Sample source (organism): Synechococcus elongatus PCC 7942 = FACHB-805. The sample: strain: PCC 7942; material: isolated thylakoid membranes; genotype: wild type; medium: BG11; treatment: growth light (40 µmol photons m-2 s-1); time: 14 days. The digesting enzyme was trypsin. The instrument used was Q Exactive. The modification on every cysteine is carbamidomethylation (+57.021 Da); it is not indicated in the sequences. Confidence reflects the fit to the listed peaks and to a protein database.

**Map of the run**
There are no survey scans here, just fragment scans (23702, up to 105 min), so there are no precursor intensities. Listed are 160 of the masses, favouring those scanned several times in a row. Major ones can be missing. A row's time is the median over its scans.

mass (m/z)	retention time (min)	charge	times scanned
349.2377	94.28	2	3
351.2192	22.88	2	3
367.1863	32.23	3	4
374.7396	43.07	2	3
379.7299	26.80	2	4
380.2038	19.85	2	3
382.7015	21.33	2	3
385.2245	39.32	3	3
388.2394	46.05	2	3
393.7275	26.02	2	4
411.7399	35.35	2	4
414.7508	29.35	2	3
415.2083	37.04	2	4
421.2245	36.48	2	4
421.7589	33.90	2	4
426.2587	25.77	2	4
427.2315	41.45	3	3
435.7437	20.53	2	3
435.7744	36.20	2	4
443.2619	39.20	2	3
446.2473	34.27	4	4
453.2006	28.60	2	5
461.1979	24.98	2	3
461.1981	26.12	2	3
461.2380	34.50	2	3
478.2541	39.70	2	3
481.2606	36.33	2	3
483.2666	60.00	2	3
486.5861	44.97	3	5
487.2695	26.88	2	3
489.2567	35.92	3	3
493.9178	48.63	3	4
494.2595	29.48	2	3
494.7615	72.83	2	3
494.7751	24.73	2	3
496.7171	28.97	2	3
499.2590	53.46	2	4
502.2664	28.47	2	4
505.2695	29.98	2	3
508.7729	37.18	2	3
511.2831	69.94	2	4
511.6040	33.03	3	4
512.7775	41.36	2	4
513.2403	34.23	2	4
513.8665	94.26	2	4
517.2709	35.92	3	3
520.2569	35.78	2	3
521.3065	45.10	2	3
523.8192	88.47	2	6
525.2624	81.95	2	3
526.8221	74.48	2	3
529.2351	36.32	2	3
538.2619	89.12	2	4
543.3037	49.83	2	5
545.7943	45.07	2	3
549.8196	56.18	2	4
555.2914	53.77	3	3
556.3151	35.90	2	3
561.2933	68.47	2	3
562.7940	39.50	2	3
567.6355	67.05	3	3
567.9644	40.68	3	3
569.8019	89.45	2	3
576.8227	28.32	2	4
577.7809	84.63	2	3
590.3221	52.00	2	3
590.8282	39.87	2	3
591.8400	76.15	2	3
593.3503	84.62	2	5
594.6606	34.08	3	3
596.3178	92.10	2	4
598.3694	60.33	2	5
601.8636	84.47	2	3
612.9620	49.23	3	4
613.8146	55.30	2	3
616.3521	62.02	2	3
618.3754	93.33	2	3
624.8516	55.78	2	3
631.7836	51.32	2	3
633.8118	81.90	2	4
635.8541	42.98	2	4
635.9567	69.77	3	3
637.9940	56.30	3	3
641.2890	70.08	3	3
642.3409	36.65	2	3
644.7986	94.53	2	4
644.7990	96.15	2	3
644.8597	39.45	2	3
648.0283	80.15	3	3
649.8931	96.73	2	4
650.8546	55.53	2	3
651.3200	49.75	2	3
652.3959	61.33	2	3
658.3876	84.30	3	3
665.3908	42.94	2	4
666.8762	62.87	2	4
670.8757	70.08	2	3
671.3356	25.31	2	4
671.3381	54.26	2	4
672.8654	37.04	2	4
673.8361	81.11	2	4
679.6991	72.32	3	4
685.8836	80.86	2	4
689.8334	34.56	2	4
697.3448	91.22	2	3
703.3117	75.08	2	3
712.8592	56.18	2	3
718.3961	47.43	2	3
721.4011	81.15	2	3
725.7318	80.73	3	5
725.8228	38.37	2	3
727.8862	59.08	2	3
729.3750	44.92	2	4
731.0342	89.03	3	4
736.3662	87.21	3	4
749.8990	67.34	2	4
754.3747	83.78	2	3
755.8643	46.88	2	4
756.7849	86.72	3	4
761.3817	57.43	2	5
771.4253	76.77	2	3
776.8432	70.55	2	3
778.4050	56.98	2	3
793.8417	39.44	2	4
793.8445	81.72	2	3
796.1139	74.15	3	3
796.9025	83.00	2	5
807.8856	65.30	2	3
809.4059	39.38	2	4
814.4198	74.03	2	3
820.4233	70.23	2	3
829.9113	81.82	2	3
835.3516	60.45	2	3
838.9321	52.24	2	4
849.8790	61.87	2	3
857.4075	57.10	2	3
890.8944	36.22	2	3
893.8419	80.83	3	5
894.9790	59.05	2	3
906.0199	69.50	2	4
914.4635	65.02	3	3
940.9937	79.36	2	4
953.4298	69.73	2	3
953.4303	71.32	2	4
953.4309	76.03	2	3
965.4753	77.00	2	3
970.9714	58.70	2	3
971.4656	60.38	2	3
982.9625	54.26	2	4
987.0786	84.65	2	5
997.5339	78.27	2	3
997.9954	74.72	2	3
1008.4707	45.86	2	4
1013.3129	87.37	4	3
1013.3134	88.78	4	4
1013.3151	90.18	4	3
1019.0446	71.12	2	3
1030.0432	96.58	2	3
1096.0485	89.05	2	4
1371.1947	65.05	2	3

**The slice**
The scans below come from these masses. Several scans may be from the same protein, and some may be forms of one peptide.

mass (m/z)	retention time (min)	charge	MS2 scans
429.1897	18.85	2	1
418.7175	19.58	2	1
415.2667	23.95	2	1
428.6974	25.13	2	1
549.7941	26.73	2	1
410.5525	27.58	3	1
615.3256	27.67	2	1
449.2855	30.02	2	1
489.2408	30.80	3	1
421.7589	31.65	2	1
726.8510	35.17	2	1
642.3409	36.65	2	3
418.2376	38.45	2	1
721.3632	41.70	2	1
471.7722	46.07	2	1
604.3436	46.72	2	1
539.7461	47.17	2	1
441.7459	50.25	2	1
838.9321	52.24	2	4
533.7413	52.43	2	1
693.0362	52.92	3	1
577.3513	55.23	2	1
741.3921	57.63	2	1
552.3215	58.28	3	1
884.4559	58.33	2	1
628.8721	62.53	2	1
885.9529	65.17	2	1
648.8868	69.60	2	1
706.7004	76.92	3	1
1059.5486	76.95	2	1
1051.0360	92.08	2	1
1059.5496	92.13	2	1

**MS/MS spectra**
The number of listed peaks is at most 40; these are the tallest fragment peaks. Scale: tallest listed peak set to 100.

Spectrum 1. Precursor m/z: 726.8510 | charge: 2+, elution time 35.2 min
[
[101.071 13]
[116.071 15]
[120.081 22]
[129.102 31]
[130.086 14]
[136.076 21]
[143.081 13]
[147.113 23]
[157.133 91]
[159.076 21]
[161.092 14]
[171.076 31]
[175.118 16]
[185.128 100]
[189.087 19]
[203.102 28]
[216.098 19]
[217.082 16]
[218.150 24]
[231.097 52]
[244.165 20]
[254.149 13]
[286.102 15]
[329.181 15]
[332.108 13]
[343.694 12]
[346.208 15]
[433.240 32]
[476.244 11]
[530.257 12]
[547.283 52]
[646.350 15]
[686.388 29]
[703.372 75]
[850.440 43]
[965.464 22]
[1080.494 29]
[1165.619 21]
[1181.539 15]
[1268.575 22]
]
Plausible peptides:
1. IASTDDFGVNSQAK (confidence 99%)
Fragment ions:
101.071: imm(Q)
120.081: imm(F)
129.102: y1-H2O
130.086: y1-NH3
147.113: y1
157.133: a2
159.076: internal-AS
161.092: internal-ST-CO
171.076: internal-ST-H2O
185.128: b2
189.087: internal-ST
216.098: internal-SQ
217.082: internal-TD
218.150: y2
244.165: a3
254.149: b3-H2O
329.181: y3-NH3
332.108: internal-TDD
346.208: y3
433.240: y4
530.257: y5-NH3
547.283: y5
646.350: y6
703.372: y7
850.440: y8
965.464: y9
1080.494: y10
1181.539: y11
1268.575: y12

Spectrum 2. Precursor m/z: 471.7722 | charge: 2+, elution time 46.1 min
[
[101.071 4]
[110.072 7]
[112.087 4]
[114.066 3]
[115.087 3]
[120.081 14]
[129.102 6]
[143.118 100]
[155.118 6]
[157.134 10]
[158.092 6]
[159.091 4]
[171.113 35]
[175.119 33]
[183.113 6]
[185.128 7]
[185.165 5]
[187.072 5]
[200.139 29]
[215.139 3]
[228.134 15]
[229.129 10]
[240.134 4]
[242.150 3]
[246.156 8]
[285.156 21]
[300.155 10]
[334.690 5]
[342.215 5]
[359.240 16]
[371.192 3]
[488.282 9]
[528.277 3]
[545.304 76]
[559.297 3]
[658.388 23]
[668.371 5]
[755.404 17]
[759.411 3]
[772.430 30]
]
Plausible peptides:
1. GLNLGELAR (confidence 99%)
Fragment ions:
112.087: imm(R-NH3)
143.118: a2
157.134: internal-LA-CO
158.092: y1-NH3
171.113: b2
175.119: y1
185.128: internal-LA
187.072: internal-GE
200.139: internal-LN-CO
228.134: internal-LN
229.129: y2-NH3
246.156: y2
285.156: b3
300.155: internal-LGE
342.215: y3-NH3
359.240: y3
371.192: internal-GELA
488.282: y4
528.277: y5-NH3
545.304: y5
658.388: y6
755.404: y7-NH3
772.430: y7

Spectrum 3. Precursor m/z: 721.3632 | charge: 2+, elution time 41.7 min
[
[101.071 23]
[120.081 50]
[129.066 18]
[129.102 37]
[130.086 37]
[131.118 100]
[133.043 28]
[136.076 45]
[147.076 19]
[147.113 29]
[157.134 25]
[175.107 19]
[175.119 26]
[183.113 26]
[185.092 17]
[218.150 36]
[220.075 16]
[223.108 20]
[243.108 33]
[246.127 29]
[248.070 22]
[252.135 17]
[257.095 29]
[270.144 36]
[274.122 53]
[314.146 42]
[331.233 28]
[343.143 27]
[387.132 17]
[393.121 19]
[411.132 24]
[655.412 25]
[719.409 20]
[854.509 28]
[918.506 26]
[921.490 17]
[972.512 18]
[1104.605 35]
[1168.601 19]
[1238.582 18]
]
Plausible peptides:
1. ICSYAQGM[Oxidation]ALLAK (confidence 99%)
Fragment ions:
101.071: imm(Q)
129.102: y1-H2O
130.086: y1-NH3
133.043: imm(C(cam))
136.076: imm(Y)
147.113: y1
218.150: y2
246.127: a2
274.122: b2
331.233: y3
343.143: b3-H2O
393.121: internal-CSY-H2O
411.132: internal-CSY
655.412: y7-CH4SO
719.409: y7
854.509: y9-CH4SO
918.506: y9
1104.605: y11-CH4SO
1168.601: y11

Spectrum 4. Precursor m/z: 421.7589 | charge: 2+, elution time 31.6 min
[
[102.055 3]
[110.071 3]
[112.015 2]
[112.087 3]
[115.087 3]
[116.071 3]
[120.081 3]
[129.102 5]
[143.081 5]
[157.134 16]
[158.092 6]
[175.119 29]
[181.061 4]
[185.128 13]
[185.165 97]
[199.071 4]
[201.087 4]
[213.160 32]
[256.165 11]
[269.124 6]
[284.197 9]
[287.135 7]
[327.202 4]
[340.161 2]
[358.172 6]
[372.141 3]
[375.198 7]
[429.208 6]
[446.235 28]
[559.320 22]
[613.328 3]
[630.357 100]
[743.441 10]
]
Plausible peptides:
1. VIAIAAER (confidence 99%)
Fragment ions:
102.055: imm(E)
112.087: imm(R-NH3)
115.087: internal-AA-CO
143.081: internal-AA
157.134: internal-IA-CO
158.092: y1-NH3
175.119: y1
185.128: internal-IA
185.165: a2
201.087: internal-AE
213.160: b2
256.165: internal-AIA
284.197: b3
287.135: y2-NH3
327.202: internal-AIAA
358.172: y3-NH3
375.198: y3
429.208: y4-NH3
446.235: y4
559.320: y5
613.328: y6-NH3
630.357: y6
743.441: y7

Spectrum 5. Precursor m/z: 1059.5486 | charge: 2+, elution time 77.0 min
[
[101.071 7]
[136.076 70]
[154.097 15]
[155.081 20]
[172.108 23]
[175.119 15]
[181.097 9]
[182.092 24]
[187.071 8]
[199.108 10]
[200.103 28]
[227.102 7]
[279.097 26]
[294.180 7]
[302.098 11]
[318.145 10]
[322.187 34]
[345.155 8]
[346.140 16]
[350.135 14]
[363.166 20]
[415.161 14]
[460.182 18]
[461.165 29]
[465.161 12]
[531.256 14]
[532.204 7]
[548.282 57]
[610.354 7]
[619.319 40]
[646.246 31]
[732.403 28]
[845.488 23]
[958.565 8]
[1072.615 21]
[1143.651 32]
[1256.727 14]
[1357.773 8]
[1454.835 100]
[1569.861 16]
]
Plausible peptides:
1. QAYDADPTLANLLLAPEFR (confidence 99%)
Fragment ions:
101.071: a1
136.076: imm(Y)
172.108: a2
175.119: y1
181.097: internal-PT-H2O
182.092: b2-H2O
187.071: internal-DA
199.108: internal-PT
200.103: b2
227.102: internal-PE
279.097: internal-YD
302.098: internal-DAD
322.187: y2
345.155: b3-H2O
346.140: b3-NH3
350.135: internal-AYD
363.166: b3
460.182: b4-H2O
461.165: b4-NH3
465.161: internal-YDAD
531.256: y4-NH3
532.204: b5-NH3
548.282: y4
610.354: internal-PTLANL
619.319: y5
646.246: b6-H2O
732.403: y6
845.488: y7
958.565: y8
1072.615: y9
1143.651: y10
1256.727: y11
1357.773: y12
1454.835: y13
1569.861: y14

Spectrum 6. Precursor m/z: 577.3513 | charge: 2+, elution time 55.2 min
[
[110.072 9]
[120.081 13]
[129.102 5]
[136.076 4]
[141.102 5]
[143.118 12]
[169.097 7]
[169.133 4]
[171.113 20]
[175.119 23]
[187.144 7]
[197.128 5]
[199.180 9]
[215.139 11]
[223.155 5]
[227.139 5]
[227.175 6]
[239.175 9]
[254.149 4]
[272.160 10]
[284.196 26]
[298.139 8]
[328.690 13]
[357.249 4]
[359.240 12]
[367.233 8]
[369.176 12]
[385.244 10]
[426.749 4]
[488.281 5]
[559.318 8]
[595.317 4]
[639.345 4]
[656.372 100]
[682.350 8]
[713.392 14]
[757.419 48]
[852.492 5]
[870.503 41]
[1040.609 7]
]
Plausible peptides:
1. LGILTPAEALR (confidence 99%)
Fragment ions:
141.102: internal-PA-CO
143.118: a2
169.097: internal-PA
171.113: b2
175.119: y1
187.144: internal-LT-CO
197.128: internal-LT-H2O
199.180: internal-IL-CO
215.139: internal-LT
227.175: internal-IL
284.196: b3
298.139: internal-PAE
328.690: y6++
359.240: y3
369.176: internal-PAEA
385.244: internal-GILT
426.749: y8-H2O++
488.281: y4
559.318: y5
639.345: y6-NH3
656.372: y6
757.419: y7
852.492: y8-H2O
870.503: y8
1040.609: y10

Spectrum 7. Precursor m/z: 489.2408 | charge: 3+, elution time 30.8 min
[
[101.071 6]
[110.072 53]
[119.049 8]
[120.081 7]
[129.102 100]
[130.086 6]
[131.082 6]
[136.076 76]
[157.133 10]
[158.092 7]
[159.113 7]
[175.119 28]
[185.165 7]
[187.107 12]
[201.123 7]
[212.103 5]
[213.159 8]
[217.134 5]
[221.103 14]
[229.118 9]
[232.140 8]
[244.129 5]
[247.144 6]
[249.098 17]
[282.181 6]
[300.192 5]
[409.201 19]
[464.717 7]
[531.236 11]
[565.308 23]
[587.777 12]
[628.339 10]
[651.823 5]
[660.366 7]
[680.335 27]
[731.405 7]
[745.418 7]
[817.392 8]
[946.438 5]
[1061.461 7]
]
Plausible peptides:
1. YKIDEHDYQVR (confidence 99%)
Fragment ions:
101.071: imm(Q)
110.072: imm(H)
136.076: imm(Y)
158.092: y1-NH3
175.119: y1
201.123: internal-ID-CO
229.118: internal-ID
409.201: y6++
464.717: y7-H2O++
531.236: y8++
565.308: y4
587.777: y9++
651.823: y10++
680.335: y5
817.392: y6
946.438: y7
1061.461: y8

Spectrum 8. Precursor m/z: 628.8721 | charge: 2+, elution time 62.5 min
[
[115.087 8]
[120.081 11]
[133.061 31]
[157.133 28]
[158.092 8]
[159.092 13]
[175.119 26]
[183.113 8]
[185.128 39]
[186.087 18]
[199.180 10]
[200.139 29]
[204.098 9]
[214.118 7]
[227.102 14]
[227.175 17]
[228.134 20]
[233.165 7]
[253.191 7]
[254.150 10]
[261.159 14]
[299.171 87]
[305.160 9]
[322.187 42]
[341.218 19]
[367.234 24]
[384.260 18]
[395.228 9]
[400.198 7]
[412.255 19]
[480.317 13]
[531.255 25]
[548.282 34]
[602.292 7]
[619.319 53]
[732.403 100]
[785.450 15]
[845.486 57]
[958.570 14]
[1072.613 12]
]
Relative to scan 5, this peptide measures about 861.35 Da lighter. The peaks in common include scan 5's y1, y2, y4, y5, y6, y7, y8 and y9.
Plausible peptides:
1. LANLLLAPEFR (confidence 99%)
Fragment ions:
120.081: imm(F)
157.133: a2
158.092: y1-NH3
175.119: y1
185.128: b2
186.087: internal-AN
199.180: internal-LL-CO
200.139: internal-NL-CO
227.102: internal-PE
227.175: internal-LL
228.134: internal-NL
299.171: b3
305.160: y2-NH3
322.187: y2
341.218: internal-NLL
384.260: a4
395.228: b4-NH3
412.255: b4
531.255: y4-NH3
548.282: y4
602.292: y5-NH3
619.319: y5
732.403: y6
845.486: y7
958.570: y8
1072.613: y9

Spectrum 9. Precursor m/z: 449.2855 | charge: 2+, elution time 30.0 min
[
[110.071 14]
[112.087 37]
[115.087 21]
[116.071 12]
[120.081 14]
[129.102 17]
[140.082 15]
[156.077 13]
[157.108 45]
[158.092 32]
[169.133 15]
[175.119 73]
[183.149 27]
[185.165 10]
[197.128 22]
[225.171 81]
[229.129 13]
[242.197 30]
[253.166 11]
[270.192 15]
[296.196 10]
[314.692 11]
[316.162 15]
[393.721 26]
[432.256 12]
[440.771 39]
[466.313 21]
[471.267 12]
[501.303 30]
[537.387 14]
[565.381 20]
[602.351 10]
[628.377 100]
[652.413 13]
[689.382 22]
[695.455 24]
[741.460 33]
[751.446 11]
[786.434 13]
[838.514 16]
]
Plausible peptides:
1. RIPVVSAR (confidence 99%)
Fragment ions:
112.087: imm(R-NH3)
157.108: y1-H2O
158.092: y1-NH3
169.133: internal-PV-CO
175.119: y1
197.128: internal-PV
229.129: y2-NH3
242.197: a2
253.166: b2-NH3
270.192: b2
296.196: internal-PVV
314.692: y6++
316.162: y3-NH3
432.256: y4
440.771: parent-NH3++
466.313: b4
537.387: a5
565.381: b5
628.377: y6
652.413: b6
741.460: y7
Likely also present: IPSTPGSLK (2+, m/z 450.26): y5 501.303, y6 602.351, y7 689.382, y8 786.434

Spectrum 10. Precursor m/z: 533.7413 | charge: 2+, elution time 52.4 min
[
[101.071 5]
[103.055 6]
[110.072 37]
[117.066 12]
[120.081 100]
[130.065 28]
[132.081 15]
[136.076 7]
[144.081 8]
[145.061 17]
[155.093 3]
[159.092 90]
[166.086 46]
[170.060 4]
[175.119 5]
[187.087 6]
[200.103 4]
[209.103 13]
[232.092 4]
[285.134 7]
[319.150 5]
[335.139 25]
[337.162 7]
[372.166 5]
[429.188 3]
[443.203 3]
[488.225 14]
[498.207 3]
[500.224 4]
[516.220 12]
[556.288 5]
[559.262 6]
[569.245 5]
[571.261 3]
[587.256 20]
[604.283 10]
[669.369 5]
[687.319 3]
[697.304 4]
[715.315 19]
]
Plausible peptides:
1. SGSFHAQWF (confidence 90%)
Fragment ions:
101.071: imm(Q)
110.072: imm(H)
117.066: a2
120.081: imm(F)
145.061: b2
159.092: imm(W)
166.086: y1
200.103: internal-AQ
209.103: internal-HA
232.092: b3
285.134: internal-FH
337.162: internal-HAQ
372.166: internal-SFH
429.188: internal-GSFH
443.203: internal-SFHA
488.225: a5
498.207: b5-H2O
516.220: b5
559.262: a6
569.245: b6-H2O
587.256: b6
687.319: a7
697.304: b7-H2O
715.315: b7

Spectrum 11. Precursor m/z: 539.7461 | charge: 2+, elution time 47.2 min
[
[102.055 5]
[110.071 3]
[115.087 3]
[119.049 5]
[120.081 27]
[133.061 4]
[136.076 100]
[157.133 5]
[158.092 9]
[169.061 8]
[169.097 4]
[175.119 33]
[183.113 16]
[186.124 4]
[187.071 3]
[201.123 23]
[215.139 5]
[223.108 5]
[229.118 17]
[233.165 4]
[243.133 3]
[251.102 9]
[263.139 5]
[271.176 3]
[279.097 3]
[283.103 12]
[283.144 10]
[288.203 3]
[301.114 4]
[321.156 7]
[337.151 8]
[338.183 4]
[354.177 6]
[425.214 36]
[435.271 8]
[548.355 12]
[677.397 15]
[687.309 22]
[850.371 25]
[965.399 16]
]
Plausible peptides:
1. LDYFDSYR (confidence 99%)
Fragment ions:
120.081: imm(F)
136.076: imm(Y)
158.092: y1-NH3
175.119: y1
201.123: a2
223.108: internal-SY-CO
229.118: b2
251.102: internal-SY
279.097: internal-DY
321.156: y2-NH3
338.183: y2
425.214: y3
687.309: y5
850.371: y6
965.399: y7

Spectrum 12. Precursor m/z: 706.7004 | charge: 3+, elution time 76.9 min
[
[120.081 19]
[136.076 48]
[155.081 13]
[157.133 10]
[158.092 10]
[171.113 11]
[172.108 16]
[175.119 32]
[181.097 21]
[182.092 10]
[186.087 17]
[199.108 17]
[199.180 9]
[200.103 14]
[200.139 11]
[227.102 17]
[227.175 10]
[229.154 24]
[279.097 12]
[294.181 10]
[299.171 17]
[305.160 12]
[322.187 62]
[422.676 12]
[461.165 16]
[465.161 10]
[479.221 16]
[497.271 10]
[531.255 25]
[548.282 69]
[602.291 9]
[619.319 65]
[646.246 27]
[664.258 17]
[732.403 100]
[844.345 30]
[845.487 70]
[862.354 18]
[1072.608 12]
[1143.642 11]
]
The same neutral mass as scan 5, in a different charge state and at about the same time. Recurring here: scan 5's y1, y2, y4, y5, y6, y7, y9 and y10.
Plausible peptides:
1. QAYDADPTLANLLLAPEFR (confidence 99%)
Fragment ions:
120.081: imm(F)
136.076: imm(Y)
158.092: y1-NH3
171.113: internal-PT-CO
172.108: a2
175.119: y1
181.097: internal-PT-H2O
182.092: b2-H2O
186.087: internal-AN
199.108: internal-PT
199.180: internal-LL-CO
200.103: b2
227.102: internal-PE
227.175: internal-LL
279.097: internal-YD
299.171: internal-LAN
305.160: y2-NH3
322.187: y2
461.165: b4-NH3
465.161: internal-YDAD
497.271: internal-PTLAN
531.255: y4-NH3
548.282: y4
602.291: y5-NH3
619.319: y5
646.246: b6-H2O
664.258: b6
732.403: y6
844.345: b8-H2O
845.487: y7
862.354: b8
1072.608: y9
1143.642: y10

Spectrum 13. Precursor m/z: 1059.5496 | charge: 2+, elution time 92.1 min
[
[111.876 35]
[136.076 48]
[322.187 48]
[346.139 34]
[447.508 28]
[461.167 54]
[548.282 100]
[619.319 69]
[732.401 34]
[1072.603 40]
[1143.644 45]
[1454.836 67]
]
Same precursor as scan 5, but 15 min later. The peaks in common include scan 5's y2, y4, y5, y6, y10 and y13.
Plausible peptides:
1. QAYDADPTLANLLLAPEFR (confidence 90%)
Fragment ions:
136.076: imm(Y)
322.187: y2
346.139: b3-NH3
461.167: b4-NH3
548.282: y4
619.319: y5
732.401: y6
1143.644: y10
1454.836: y13

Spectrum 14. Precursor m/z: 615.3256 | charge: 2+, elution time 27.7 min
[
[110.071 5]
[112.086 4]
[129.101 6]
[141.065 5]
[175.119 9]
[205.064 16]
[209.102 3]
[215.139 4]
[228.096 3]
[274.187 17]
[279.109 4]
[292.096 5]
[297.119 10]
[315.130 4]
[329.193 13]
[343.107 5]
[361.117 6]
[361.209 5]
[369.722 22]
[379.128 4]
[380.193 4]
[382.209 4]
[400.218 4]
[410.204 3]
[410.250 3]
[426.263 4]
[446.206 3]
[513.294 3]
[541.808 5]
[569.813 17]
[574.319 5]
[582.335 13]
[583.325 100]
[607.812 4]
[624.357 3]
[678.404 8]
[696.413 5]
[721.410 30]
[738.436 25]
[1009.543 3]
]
Plausible peptides:
1. M[Oxidation]GSSIPGVRPGR (confidence 99%)
Fragment ions:
112.086: imm(R-NH3)
141.065: b2-CH4SO
175.119: y1
205.064: b2
228.096: b3-CH4SO
292.096: b3
315.130: b4-CH4SO
329.193: y3
361.117: b4-H2O
361.209: y7-NH3++
369.722: y7++
379.128: b4
410.250: internal-PGVR
426.263: y8++
513.294: y10++
541.808: y11++
583.325: parent-CH4SO++
624.357: y6-NH3
721.410: y7-NH3
738.436: y7

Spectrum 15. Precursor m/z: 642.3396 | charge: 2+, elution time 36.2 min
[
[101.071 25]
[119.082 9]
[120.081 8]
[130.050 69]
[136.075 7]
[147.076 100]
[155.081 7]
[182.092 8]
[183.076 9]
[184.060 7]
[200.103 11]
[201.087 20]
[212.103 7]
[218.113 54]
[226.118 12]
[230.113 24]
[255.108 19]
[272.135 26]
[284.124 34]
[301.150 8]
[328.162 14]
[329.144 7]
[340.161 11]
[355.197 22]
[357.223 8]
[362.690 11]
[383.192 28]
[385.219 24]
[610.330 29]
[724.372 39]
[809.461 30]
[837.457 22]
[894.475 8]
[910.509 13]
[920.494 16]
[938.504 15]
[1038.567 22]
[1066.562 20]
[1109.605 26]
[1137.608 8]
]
Plausible peptides:
1. DRLPQNLTQAQ (confidence 99%)
Fragment ions:
101.071: imm(Q)
130.050: y1-NH3
147.076: y1
200.103: y2-H2O
201.087: y2-NH3
212.103: internal-TQ-H2O
218.113: y2
226.118: internal-PQ
230.113: internal-TQ
255.108: b2-NH3
272.135: b2
301.150: internal-TQA
328.162: y3-H2O
329.144: y3-NH3
340.161: internal-PQN
357.223: a3
362.690: b6++
385.219: b3
610.330: b5
724.372: b6
809.461: a7
837.457: b7
910.509: a8
920.494: b8-H2O
938.504: b8
1038.567: a9
1066.562: b9
1109.605: a10
1137.608: b10

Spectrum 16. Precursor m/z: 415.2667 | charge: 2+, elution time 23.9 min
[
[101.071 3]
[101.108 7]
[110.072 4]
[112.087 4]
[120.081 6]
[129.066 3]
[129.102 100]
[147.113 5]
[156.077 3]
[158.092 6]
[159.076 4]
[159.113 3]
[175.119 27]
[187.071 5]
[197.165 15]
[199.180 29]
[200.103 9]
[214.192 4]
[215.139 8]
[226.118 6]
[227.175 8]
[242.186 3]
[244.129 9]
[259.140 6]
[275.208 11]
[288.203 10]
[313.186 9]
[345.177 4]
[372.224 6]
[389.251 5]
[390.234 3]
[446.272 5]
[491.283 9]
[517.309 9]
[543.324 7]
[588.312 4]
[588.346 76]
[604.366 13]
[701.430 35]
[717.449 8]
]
Plausible peptides:
1. KIAQLTR (confidence 99%)
Fragment ions:
101.071: imm(Q)
101.108: a1
112.087: imm(R-NH3)
158.092: y1-NH3
175.119: y1
214.192: a2
242.186: b2
259.140: y2-NH3
313.186: internal-IAQ
372.224: y3-NH3
389.251: y3
517.309: y4
588.346: y5
701.430: y6

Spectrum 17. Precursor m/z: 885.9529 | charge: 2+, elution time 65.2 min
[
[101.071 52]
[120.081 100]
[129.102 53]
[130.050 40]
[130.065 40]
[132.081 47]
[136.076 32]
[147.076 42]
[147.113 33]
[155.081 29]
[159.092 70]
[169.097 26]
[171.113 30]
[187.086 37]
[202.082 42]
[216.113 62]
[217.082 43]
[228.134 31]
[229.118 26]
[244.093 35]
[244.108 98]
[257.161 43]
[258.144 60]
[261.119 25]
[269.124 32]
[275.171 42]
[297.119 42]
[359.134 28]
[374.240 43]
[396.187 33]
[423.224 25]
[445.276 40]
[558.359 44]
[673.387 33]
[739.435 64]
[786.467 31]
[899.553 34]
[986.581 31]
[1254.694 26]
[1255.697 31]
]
Plausible peptides:
1. GWDTGPGNSLLDLAVQK (confidence 99%)
Fragment ions:
101.071: imm(Q)
129.102: y1-H2O
147.113: y1
155.081: internal-GP
159.092: imm(W)
171.113: internal-AV
202.082: internal-NS
216.113: a2
217.082: internal-DT
228.134: internal-VQ
229.118: internal-LD
244.108: b2
257.161: y2-H2O
258.144: y2-NH3
269.124: internal-PGN
275.171: y2
359.134: b3
374.240: y3
445.276: y4
558.359: y5
673.387: y6
786.467: y7
899.553: y8
986.581: y9
1254.694: y12
1255.697: y12 isotope

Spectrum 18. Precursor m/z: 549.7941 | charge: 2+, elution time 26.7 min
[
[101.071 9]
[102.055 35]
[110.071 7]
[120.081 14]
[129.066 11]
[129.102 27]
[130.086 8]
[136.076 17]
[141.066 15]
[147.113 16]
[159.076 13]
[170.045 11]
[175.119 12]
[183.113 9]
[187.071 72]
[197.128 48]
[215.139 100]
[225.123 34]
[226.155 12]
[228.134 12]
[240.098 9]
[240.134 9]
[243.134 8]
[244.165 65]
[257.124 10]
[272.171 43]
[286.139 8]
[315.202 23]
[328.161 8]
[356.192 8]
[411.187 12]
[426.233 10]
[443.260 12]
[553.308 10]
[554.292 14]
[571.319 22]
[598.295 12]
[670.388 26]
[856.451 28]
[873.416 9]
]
Plausible peptides:
1. ELGEVQQAPK (confidence 99%)
Fragment ions:
101.071: imm(Q)
102.055: a1
129.102: y1-H2O
130.086: y1-NH3
147.113: y1
159.076: internal-GE-CO
187.071: internal-GE
215.139: a2
225.123: b2-H2O
226.155: y2-H2O
228.134: internal-VQ
243.134: b2
244.165: y2
257.124: internal-QQ
286.139: internal-GEV
315.202: y3
328.161: internal-QQA
356.192: internal-VQQ
411.187: b4-H2O
426.233: y4-NH3
443.260: y4
554.292: y5-NH3
571.319: y5
670.388: y6
856.451: y8

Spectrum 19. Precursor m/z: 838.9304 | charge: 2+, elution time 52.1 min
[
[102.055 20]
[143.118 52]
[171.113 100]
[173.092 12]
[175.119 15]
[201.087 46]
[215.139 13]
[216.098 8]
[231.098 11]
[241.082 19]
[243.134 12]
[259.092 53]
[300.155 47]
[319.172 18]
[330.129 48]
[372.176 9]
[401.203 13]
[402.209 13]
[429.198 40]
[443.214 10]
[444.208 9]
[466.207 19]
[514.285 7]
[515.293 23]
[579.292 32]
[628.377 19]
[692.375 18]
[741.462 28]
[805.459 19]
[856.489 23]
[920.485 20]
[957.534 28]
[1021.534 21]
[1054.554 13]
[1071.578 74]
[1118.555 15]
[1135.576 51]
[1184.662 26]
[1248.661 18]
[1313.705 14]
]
Plausible peptides: unidentified

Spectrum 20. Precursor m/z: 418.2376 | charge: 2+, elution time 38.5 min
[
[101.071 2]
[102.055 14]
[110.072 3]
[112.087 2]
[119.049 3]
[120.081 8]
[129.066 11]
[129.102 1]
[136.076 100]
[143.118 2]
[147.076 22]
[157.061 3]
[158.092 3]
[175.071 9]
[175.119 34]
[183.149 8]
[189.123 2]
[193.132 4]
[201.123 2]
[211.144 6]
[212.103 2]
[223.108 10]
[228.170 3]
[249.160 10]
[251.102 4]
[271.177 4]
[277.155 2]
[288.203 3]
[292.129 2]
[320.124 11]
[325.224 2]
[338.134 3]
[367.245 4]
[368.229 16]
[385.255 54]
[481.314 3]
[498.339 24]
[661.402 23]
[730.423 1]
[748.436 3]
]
Plausible peptides:
1. SSYLPLR (confidence 99%)
Fragment ions:
112.087: imm(R-NH3)
136.076: imm(Y)
147.076: a2
157.061: b2-H2O
158.092: y1-NH3
175.071: b2
175.119: y1
183.149: internal-LP-CO
211.144: internal-LP
223.108: internal-SY-CO
249.160: internal-YL-CO
251.102: internal-SY
271.177: y2-NH3
277.155: internal-YL
288.203: y2
320.124: b3-H2O
338.134: b3
367.245: y3-H2O
368.229: y3-NH3
385.255: y3
481.314: y4-NH3
498.339: y4
661.402: y5
730.423: y6-H2O
748.436: y6

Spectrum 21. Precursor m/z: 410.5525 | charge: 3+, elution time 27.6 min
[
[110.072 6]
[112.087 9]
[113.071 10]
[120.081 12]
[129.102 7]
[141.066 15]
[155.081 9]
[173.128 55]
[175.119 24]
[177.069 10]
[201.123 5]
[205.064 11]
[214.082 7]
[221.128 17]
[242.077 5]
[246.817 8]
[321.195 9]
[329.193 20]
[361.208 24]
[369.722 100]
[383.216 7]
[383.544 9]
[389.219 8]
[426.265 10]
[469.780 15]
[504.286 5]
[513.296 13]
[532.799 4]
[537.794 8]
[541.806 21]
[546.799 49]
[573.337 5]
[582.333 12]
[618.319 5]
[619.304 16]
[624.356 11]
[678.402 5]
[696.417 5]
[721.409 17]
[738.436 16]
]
Same neutral mass as scan 14, at another charge and at about the same time. The peaks in common include scan 14's b2, y1, y3, y7, y7++, y8++, y10++ and y11++.
Plausible peptides:
1. M[Oxidation]GSSIPGVRPGR (confidence 99%)
Fragment ions:
112.087: imm(R-NH3)
141.066: b2-CH4SO
155.081: internal-PG
173.128: internal-SI-CO
175.119: y1
177.069: a2
201.123: internal-SI
205.064: b2
321.195: y6++
329.193: y3
361.208: y7-NH3++
369.722: y7++
389.219: parent-CH4SO+++
426.265: y8++
469.780: y9++
504.286: y10-H2O++
513.296: y10++
532.799: y11-H2O++
541.806: y11++
624.356: y6-NH3
721.409: y7-NH3
738.436: y7

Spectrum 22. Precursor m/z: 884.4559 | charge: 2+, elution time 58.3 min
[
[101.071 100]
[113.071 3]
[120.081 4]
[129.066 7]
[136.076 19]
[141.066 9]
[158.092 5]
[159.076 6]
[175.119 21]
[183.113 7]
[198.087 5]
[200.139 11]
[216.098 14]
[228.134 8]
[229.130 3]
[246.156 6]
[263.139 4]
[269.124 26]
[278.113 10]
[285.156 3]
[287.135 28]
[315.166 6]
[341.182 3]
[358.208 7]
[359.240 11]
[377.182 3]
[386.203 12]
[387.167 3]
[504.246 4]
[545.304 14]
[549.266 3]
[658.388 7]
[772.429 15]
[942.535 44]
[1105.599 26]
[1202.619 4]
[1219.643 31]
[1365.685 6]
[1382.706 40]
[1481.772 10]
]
Against scan 2, the neutral mass is about 825.37 Da heavier. Shared peaks include that scan's y1, y2, y3, y5, y6 and y7.
Plausible peptides:
1. ASQVYNYGLNLGELAR (confidence 99%)
Fragment ions:
101.071: imm(Q)
136.076: imm(Y)
141.066: b2-H2O
158.092: y1-NH3
159.076: b2
175.119: y1
198.087: internal-SQ-H2O
200.139: internal-QV-CO
216.098: internal-SQ
228.134: internal-QV
229.130: y2-NH3
246.156: y2
263.139: internal-VY
269.124: b3-H2O
278.113: internal-YN
285.156: internal-GLN
287.135: b3
315.166: internal-SQV
358.208: a4
359.240: y3
377.182: internal-VYN
386.203: b4
545.304: y5
549.266: b5
658.388: y6
772.429: y7
942.535: y9
1105.599: y10
1202.619: y11-NH3
1219.643: y11
1365.685: y12-NH3
1382.706: y12
1481.772: y13

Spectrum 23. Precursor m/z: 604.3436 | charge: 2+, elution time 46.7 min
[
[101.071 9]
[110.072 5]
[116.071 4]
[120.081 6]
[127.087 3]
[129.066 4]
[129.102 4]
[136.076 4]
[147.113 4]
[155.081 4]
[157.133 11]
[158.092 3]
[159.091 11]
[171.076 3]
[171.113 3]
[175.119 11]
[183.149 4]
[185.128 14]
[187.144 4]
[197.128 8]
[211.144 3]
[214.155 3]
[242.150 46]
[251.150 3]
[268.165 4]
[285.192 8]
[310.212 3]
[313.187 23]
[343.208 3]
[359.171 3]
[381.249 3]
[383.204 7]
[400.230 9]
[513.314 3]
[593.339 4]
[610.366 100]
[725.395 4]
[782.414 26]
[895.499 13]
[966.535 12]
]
Plausible peptides:
1. GAIALGDPIGPAR (confidence 99%)
Fragment ions:
101.071: a2
127.087: internal-GP-CO
129.066: b2
155.081: internal-GP
157.133: internal-AI-CO
158.092: y1-NH3
171.113: internal-LG
175.119: y1
183.149: internal-PI-CO
185.128: internal-AI
211.144: internal-PI
214.155: a3
242.150: b3
268.165: internal-PIG
285.192: a4
313.187: b4
343.208: y3
383.204: y4-NH3
400.230: y4
513.314: y5
593.339: y6-NH3
610.366: y6
725.395: y7
782.414: y8
895.499: y9
966.535: y10

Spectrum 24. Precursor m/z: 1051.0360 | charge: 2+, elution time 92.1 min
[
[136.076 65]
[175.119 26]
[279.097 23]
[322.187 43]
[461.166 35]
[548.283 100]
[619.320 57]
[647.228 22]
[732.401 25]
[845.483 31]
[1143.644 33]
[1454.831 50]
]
Relative to scan 12, this peptide measures about 17.02 Da lighter. Recurring here: that scan's y1, y2, y4, y5, y6, y7 and y10. Shifted by that mass: that scan's b6 to 647.228.
Plausible peptides:
1. [Gln->pyro-Glu]-QAYDADPTLANLLLAPEFR (confidence 99%)
Fragment ions:
136.076: imm(Y)
175.119: y1
279.097: internal-YD
322.187: y2
461.166: b4
548.283: y4
619.320: y5
647.228: b6
732.401: y6
845.483: y7
1143.644: y10
1454.831: y13

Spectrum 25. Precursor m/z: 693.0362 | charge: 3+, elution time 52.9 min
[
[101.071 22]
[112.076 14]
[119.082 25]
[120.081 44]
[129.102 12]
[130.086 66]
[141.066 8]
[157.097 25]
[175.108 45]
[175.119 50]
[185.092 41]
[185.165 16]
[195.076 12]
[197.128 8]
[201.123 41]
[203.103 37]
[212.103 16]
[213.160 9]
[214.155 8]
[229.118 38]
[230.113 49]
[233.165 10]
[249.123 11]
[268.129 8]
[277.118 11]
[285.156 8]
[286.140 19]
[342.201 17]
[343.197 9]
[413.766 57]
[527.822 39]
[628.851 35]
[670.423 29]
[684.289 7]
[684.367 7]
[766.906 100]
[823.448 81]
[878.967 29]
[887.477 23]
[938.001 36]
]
Plausible peptides:
1. TTTQLFESDLDRPTLIAR (confidence 99%)
Fragment ions:
101.071: imm(Q)
120.081: imm(F)
175.108: a2
175.119: y1
185.092: b2-H2O
201.123: internal-DL-CO
203.103: b2
212.103: internal-TQ-H2O
229.118: internal-DL
230.113: internal-TQ
249.123: internal-FE-CO
277.118: internal-FE
286.140: b3-H2O
343.197: internal-TQL
413.766: y7++
527.822: y9++
628.851: y11++
670.423: y6
684.367: y12-H2O++
766.906: y13++
823.448: y14++
878.967: y15-NH3++
887.477: y15++
938.001: y16++

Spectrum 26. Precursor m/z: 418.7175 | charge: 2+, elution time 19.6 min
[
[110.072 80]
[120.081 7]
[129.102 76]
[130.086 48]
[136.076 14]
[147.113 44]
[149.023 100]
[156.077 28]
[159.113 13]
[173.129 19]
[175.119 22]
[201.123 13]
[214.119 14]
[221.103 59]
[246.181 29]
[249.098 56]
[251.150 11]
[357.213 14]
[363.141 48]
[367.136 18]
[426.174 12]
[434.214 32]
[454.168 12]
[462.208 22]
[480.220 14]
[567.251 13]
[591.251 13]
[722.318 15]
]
Plausible peptides:
1. [Gln->pyro-Glu]-QHNVEVK (confidence 99%)
Fragment ions:
110.072: imm(H)
129.102: y1-H2O
130.086: y1-NH3
147.113: y1
214.119: internal-NV
221.103: a2
246.181: y2
249.098: b2
357.213: y3-H2O
363.141: b3
434.214: a4
462.208: b4
480.220: internal-HNVE
591.251: b5

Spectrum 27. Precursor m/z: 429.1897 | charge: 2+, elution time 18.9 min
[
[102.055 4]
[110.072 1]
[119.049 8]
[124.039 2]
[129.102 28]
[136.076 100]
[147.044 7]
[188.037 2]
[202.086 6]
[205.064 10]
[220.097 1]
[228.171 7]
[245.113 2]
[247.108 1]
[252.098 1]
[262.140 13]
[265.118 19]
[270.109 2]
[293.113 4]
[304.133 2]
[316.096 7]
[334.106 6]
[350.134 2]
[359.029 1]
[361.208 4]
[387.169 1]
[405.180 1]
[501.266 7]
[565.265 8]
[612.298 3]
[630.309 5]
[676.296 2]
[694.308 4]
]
Plausible peptides:
1. YEGM[Oxidation]VKD (confidence 99%)
Fragment ions:
102.055: imm(E)
136.076: imm(Y)
205.064: internal-GM[Oxidation]
228.171: internal-VK
245.113: y2-NH3
262.140: y2
265.118: a2
293.113: b2
304.133: internal-GM[Oxidation]V
316.096: internal-EGM[Oxidation]-H2O
334.106: internal-EGM[Oxidation]
350.134: b3
361.208: y3
501.266: y5-CH4SO
565.265: y5
630.309: y6-CH4SO
676.296: y6-H2O
694.308: y6

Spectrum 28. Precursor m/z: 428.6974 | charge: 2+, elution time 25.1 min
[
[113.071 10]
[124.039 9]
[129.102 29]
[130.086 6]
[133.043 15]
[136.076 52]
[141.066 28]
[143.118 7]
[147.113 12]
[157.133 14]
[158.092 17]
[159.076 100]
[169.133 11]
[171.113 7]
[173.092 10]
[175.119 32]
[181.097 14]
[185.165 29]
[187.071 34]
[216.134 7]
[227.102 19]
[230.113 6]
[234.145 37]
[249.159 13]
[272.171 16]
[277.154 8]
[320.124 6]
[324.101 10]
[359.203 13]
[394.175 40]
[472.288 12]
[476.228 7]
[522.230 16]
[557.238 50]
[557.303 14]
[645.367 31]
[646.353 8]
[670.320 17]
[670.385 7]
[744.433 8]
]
Plausible peptides:
1. DALYCSK (confidence 90%)
Fragment ions:
129.102: y1-H2O
130.086: y1-NH3
133.043: imm(C(cam))
136.076: imm(Y)
147.113: y1
159.076: a2
187.071: b2
216.134: y2-H2O
234.145: y2
249.159: internal-LY-CO
277.154: internal-LY
324.101: internal-YC
394.175: y3
557.238: y4
670.320: y5

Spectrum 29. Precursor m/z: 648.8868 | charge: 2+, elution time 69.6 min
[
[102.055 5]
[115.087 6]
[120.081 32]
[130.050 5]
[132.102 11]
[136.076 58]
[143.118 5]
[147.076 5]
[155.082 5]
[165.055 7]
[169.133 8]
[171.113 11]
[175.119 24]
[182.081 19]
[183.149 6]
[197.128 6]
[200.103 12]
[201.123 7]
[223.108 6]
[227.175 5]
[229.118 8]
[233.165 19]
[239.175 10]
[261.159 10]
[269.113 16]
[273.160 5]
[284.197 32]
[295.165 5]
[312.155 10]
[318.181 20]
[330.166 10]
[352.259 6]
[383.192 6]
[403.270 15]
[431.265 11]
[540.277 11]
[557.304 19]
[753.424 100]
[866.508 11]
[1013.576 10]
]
Plausible peptides:
1. LGIFIPVPGIDR (confidence 95%)
Fragment ions:
120.081: imm(F)
143.118: a2
155.082: internal-PG
169.133: internal-PV-CO
171.113: b2
175.119: y1
197.128: internal-PV
201.123: internal-ID-CO
229.118: internal-ID
233.165: internal-IF-CO
261.159: internal-IF
284.197: b3
318.181: internal-GIF
383.192: internal-PGID
403.270: a4
431.265: b4
540.277: y5-NH3
557.304: y5
753.424: y7
866.508: y8
1013.576: y9

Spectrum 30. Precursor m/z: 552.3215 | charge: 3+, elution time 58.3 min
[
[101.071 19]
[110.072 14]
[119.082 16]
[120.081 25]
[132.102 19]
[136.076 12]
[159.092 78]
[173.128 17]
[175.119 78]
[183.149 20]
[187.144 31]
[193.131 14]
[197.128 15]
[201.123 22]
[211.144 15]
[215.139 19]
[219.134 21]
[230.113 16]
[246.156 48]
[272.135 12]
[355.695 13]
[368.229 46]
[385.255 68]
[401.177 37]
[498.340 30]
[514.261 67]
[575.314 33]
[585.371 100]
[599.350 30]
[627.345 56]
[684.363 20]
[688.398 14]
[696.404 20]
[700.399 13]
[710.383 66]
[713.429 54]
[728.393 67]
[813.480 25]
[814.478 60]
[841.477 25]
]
Plausible peptides:
1. RDELITLTQSLPLR (confidence 99%)
Fragment ions:
101.071: imm(Q)
173.128: internal-SL-CO
175.119: y1
183.149: internal-LP-CO
187.144: internal-IT-CO
193.131: y3++
197.128: internal-IT-H2O
201.123: internal-SL
211.144: internal-LP
215.139: internal-IT
230.113: internal-TQ
272.135: b2
355.695: b6-H2O++
368.229: y3-NH3
385.255: y3
401.177: b3
498.340: y4
514.261: b4
585.371: y5
599.350: a5
627.345: b5
696.404: y6-NH3
700.399: a6
710.383: b6-H2O
713.429: y6
728.393: b6
813.480: a7
814.478: y7
841.477: b7

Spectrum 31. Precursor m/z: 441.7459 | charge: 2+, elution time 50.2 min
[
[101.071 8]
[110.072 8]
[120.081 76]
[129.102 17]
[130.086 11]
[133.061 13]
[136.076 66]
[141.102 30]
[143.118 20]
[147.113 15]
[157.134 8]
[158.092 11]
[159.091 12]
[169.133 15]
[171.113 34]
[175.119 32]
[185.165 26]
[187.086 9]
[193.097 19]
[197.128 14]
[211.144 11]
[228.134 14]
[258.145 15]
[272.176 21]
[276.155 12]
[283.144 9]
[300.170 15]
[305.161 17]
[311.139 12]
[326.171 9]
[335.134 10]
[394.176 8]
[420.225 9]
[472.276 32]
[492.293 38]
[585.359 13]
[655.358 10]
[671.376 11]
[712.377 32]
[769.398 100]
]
Plausible peptides:
1. LGGYGLFR (confidence 99%)
Fragment ions:
120.081: imm(F)
136.076: imm(Y)
143.118: a2
158.092: y1-NH3
171.113: b2
175.119: y1
228.134: b3
305.161: y2-NH3
335.134: internal-GGYG
492.293: y4
655.358: y5
712.377: y6
769.398: y7

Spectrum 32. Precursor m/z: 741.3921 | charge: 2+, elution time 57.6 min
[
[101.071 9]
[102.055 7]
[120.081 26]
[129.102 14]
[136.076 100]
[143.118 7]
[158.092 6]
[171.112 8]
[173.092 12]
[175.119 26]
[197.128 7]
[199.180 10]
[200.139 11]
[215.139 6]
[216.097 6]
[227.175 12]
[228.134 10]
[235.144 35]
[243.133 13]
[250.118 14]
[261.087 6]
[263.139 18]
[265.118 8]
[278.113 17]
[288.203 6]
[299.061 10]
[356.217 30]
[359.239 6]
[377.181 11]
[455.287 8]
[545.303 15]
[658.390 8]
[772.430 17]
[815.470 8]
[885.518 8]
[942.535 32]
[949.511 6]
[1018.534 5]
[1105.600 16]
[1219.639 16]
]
Compared with scan 22, this peptide measures about 286.13 Da lighter. The peaks in common include scan 22's y1, y3, y5, y6, y7, y9, y10 and y11. Moved by the same mass: scan 22's b5 to 263.139 (b2 here).
Plausible peptides:
1. VYNYGLNLGELAR (confidence 99%)
Fragment ions:
102.055: imm(E)
136.076: imm(Y)
143.118: internal-GL-CO
158.092: y1-NH3
171.112: internal-GL
175.119: y1
200.139: internal-LN-CO
215.139: internal-EL-CO
228.134: internal-LN
235.144: a2
243.133: internal-EL
250.118: internal-YN-CO
263.139: b2
278.113: internal-YN
359.239: y3
377.181: b3
545.303: y5
658.390: y6
772.430: y7
885.518: y8
942.535: y9
1105.600: y10
1219.639: y11

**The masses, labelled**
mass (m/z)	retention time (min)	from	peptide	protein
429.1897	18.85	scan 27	YEGM[Oxidation]VKD	secY
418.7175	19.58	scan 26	[Gln->pyro-Glu]-QHNVEVK	infC
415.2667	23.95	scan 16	KIAQLTR	secY
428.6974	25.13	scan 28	DALYCSK	gnd
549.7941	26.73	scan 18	ELGEVQQAPK	infC
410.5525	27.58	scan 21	M[Oxidation]GSSIPGVRPGR	secY
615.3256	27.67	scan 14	M[Oxidation]GSSIPGVRPGR	secY
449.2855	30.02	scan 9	RIPVVSAR	secY
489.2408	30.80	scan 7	YKIDEHDYQVR	infC
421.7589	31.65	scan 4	VIAIAAER	gnd
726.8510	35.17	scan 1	IASTDDFGVNSQAK	anmK
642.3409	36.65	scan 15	DRLPQNLTQAQ	gnd
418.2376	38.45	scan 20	SSYLPLR	secY
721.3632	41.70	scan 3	ICSYAQGM[Oxidation]ALLAK	gnd
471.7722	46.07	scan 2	GLNLGELAR	gnd
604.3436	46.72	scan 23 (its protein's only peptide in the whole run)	GAIALGDPIGPAR	Phosphatidylglycerol lysyltransferase C-terminal domain-containing protein (Q31Q13) (rests on one peptide)
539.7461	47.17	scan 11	LDYFDSYR	gnd
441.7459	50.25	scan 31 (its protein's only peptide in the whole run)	LGGYGLFR	Proton-translocating NADH-quinone oxidoreductase, chain M (Q31LE7) (rests on one peptide)
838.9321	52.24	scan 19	unknown	-
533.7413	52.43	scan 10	SGSFHAQWF	gnd
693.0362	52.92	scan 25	TTTQLFESDLDRPTLIAR	Cofactor assembly of complex C subunit B (Q31QG2)
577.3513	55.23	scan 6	LGILTPAEALR	infC
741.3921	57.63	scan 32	VYNYGLNLGELAR	gnd
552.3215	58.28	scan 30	RDELITLTQSLPLR	Cofactor assembly of complex C subunit B (Q31QG2)
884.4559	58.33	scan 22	ASQVYNYGLNLGELAR	gnd
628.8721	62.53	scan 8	LANLLLAPEFR	gnd
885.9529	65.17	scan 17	GWDTGPGNSLLDLAVQK	anmK
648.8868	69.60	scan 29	LGIFIPVPGIDR	secY
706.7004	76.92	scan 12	QAYDADPTLANLLLAPEFR	gnd
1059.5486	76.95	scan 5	QAYDADPTLANLLLAPEFR	gnd
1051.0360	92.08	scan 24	[Gln->pyro-Glu]-QAYDADPTLANLLLAPEFR	gnd
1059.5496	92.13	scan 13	QAYDADPTLANLLLAPEFR	gnd

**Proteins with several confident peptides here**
- Scans 1 and 17: 2 peptides of Anhydro-N-acetylmuramic acid kinase (anmK, Q31P96). These scans cover residues 190-206 and 326-339 of its 378 residues.
- Scans 2, 3, 4, 5, 8, 10, 11, 12, 13, 15, 22, 24, 28 and 32: 11 peptides of 6-phosphogluconate dehydrogenase, decarboxylating (gnd, P21577). These scans cover residues 327-362, 380-398, 411-418, 429-436, 438-448 and 463-471 of its 471 residues.
- Scans 6, 7, 18 and 26: 4 peptides of Translation initiation factor IF-3 (infC, Q31S72). These scans cover residues 38-48, 92-98, 104-114 and 158-167 of its 184 residues.
- Scans 9, 14, 16, 20, 21, 27 and 29: 6 peptides of Protein translocase subunit SecY (secY, P0A4H0). These scans cover residues 40-51, 123-129, 246-253, 265-271, 351-362 and 433-439 of its 439 residues.
- Scans 25 and 30: 2 peptides of Cofactor assembly of complex C subunit B (Synpcc7942_0675, Q31QG2). These scans cover residues 33-50 and 156-169 of its 173 residues.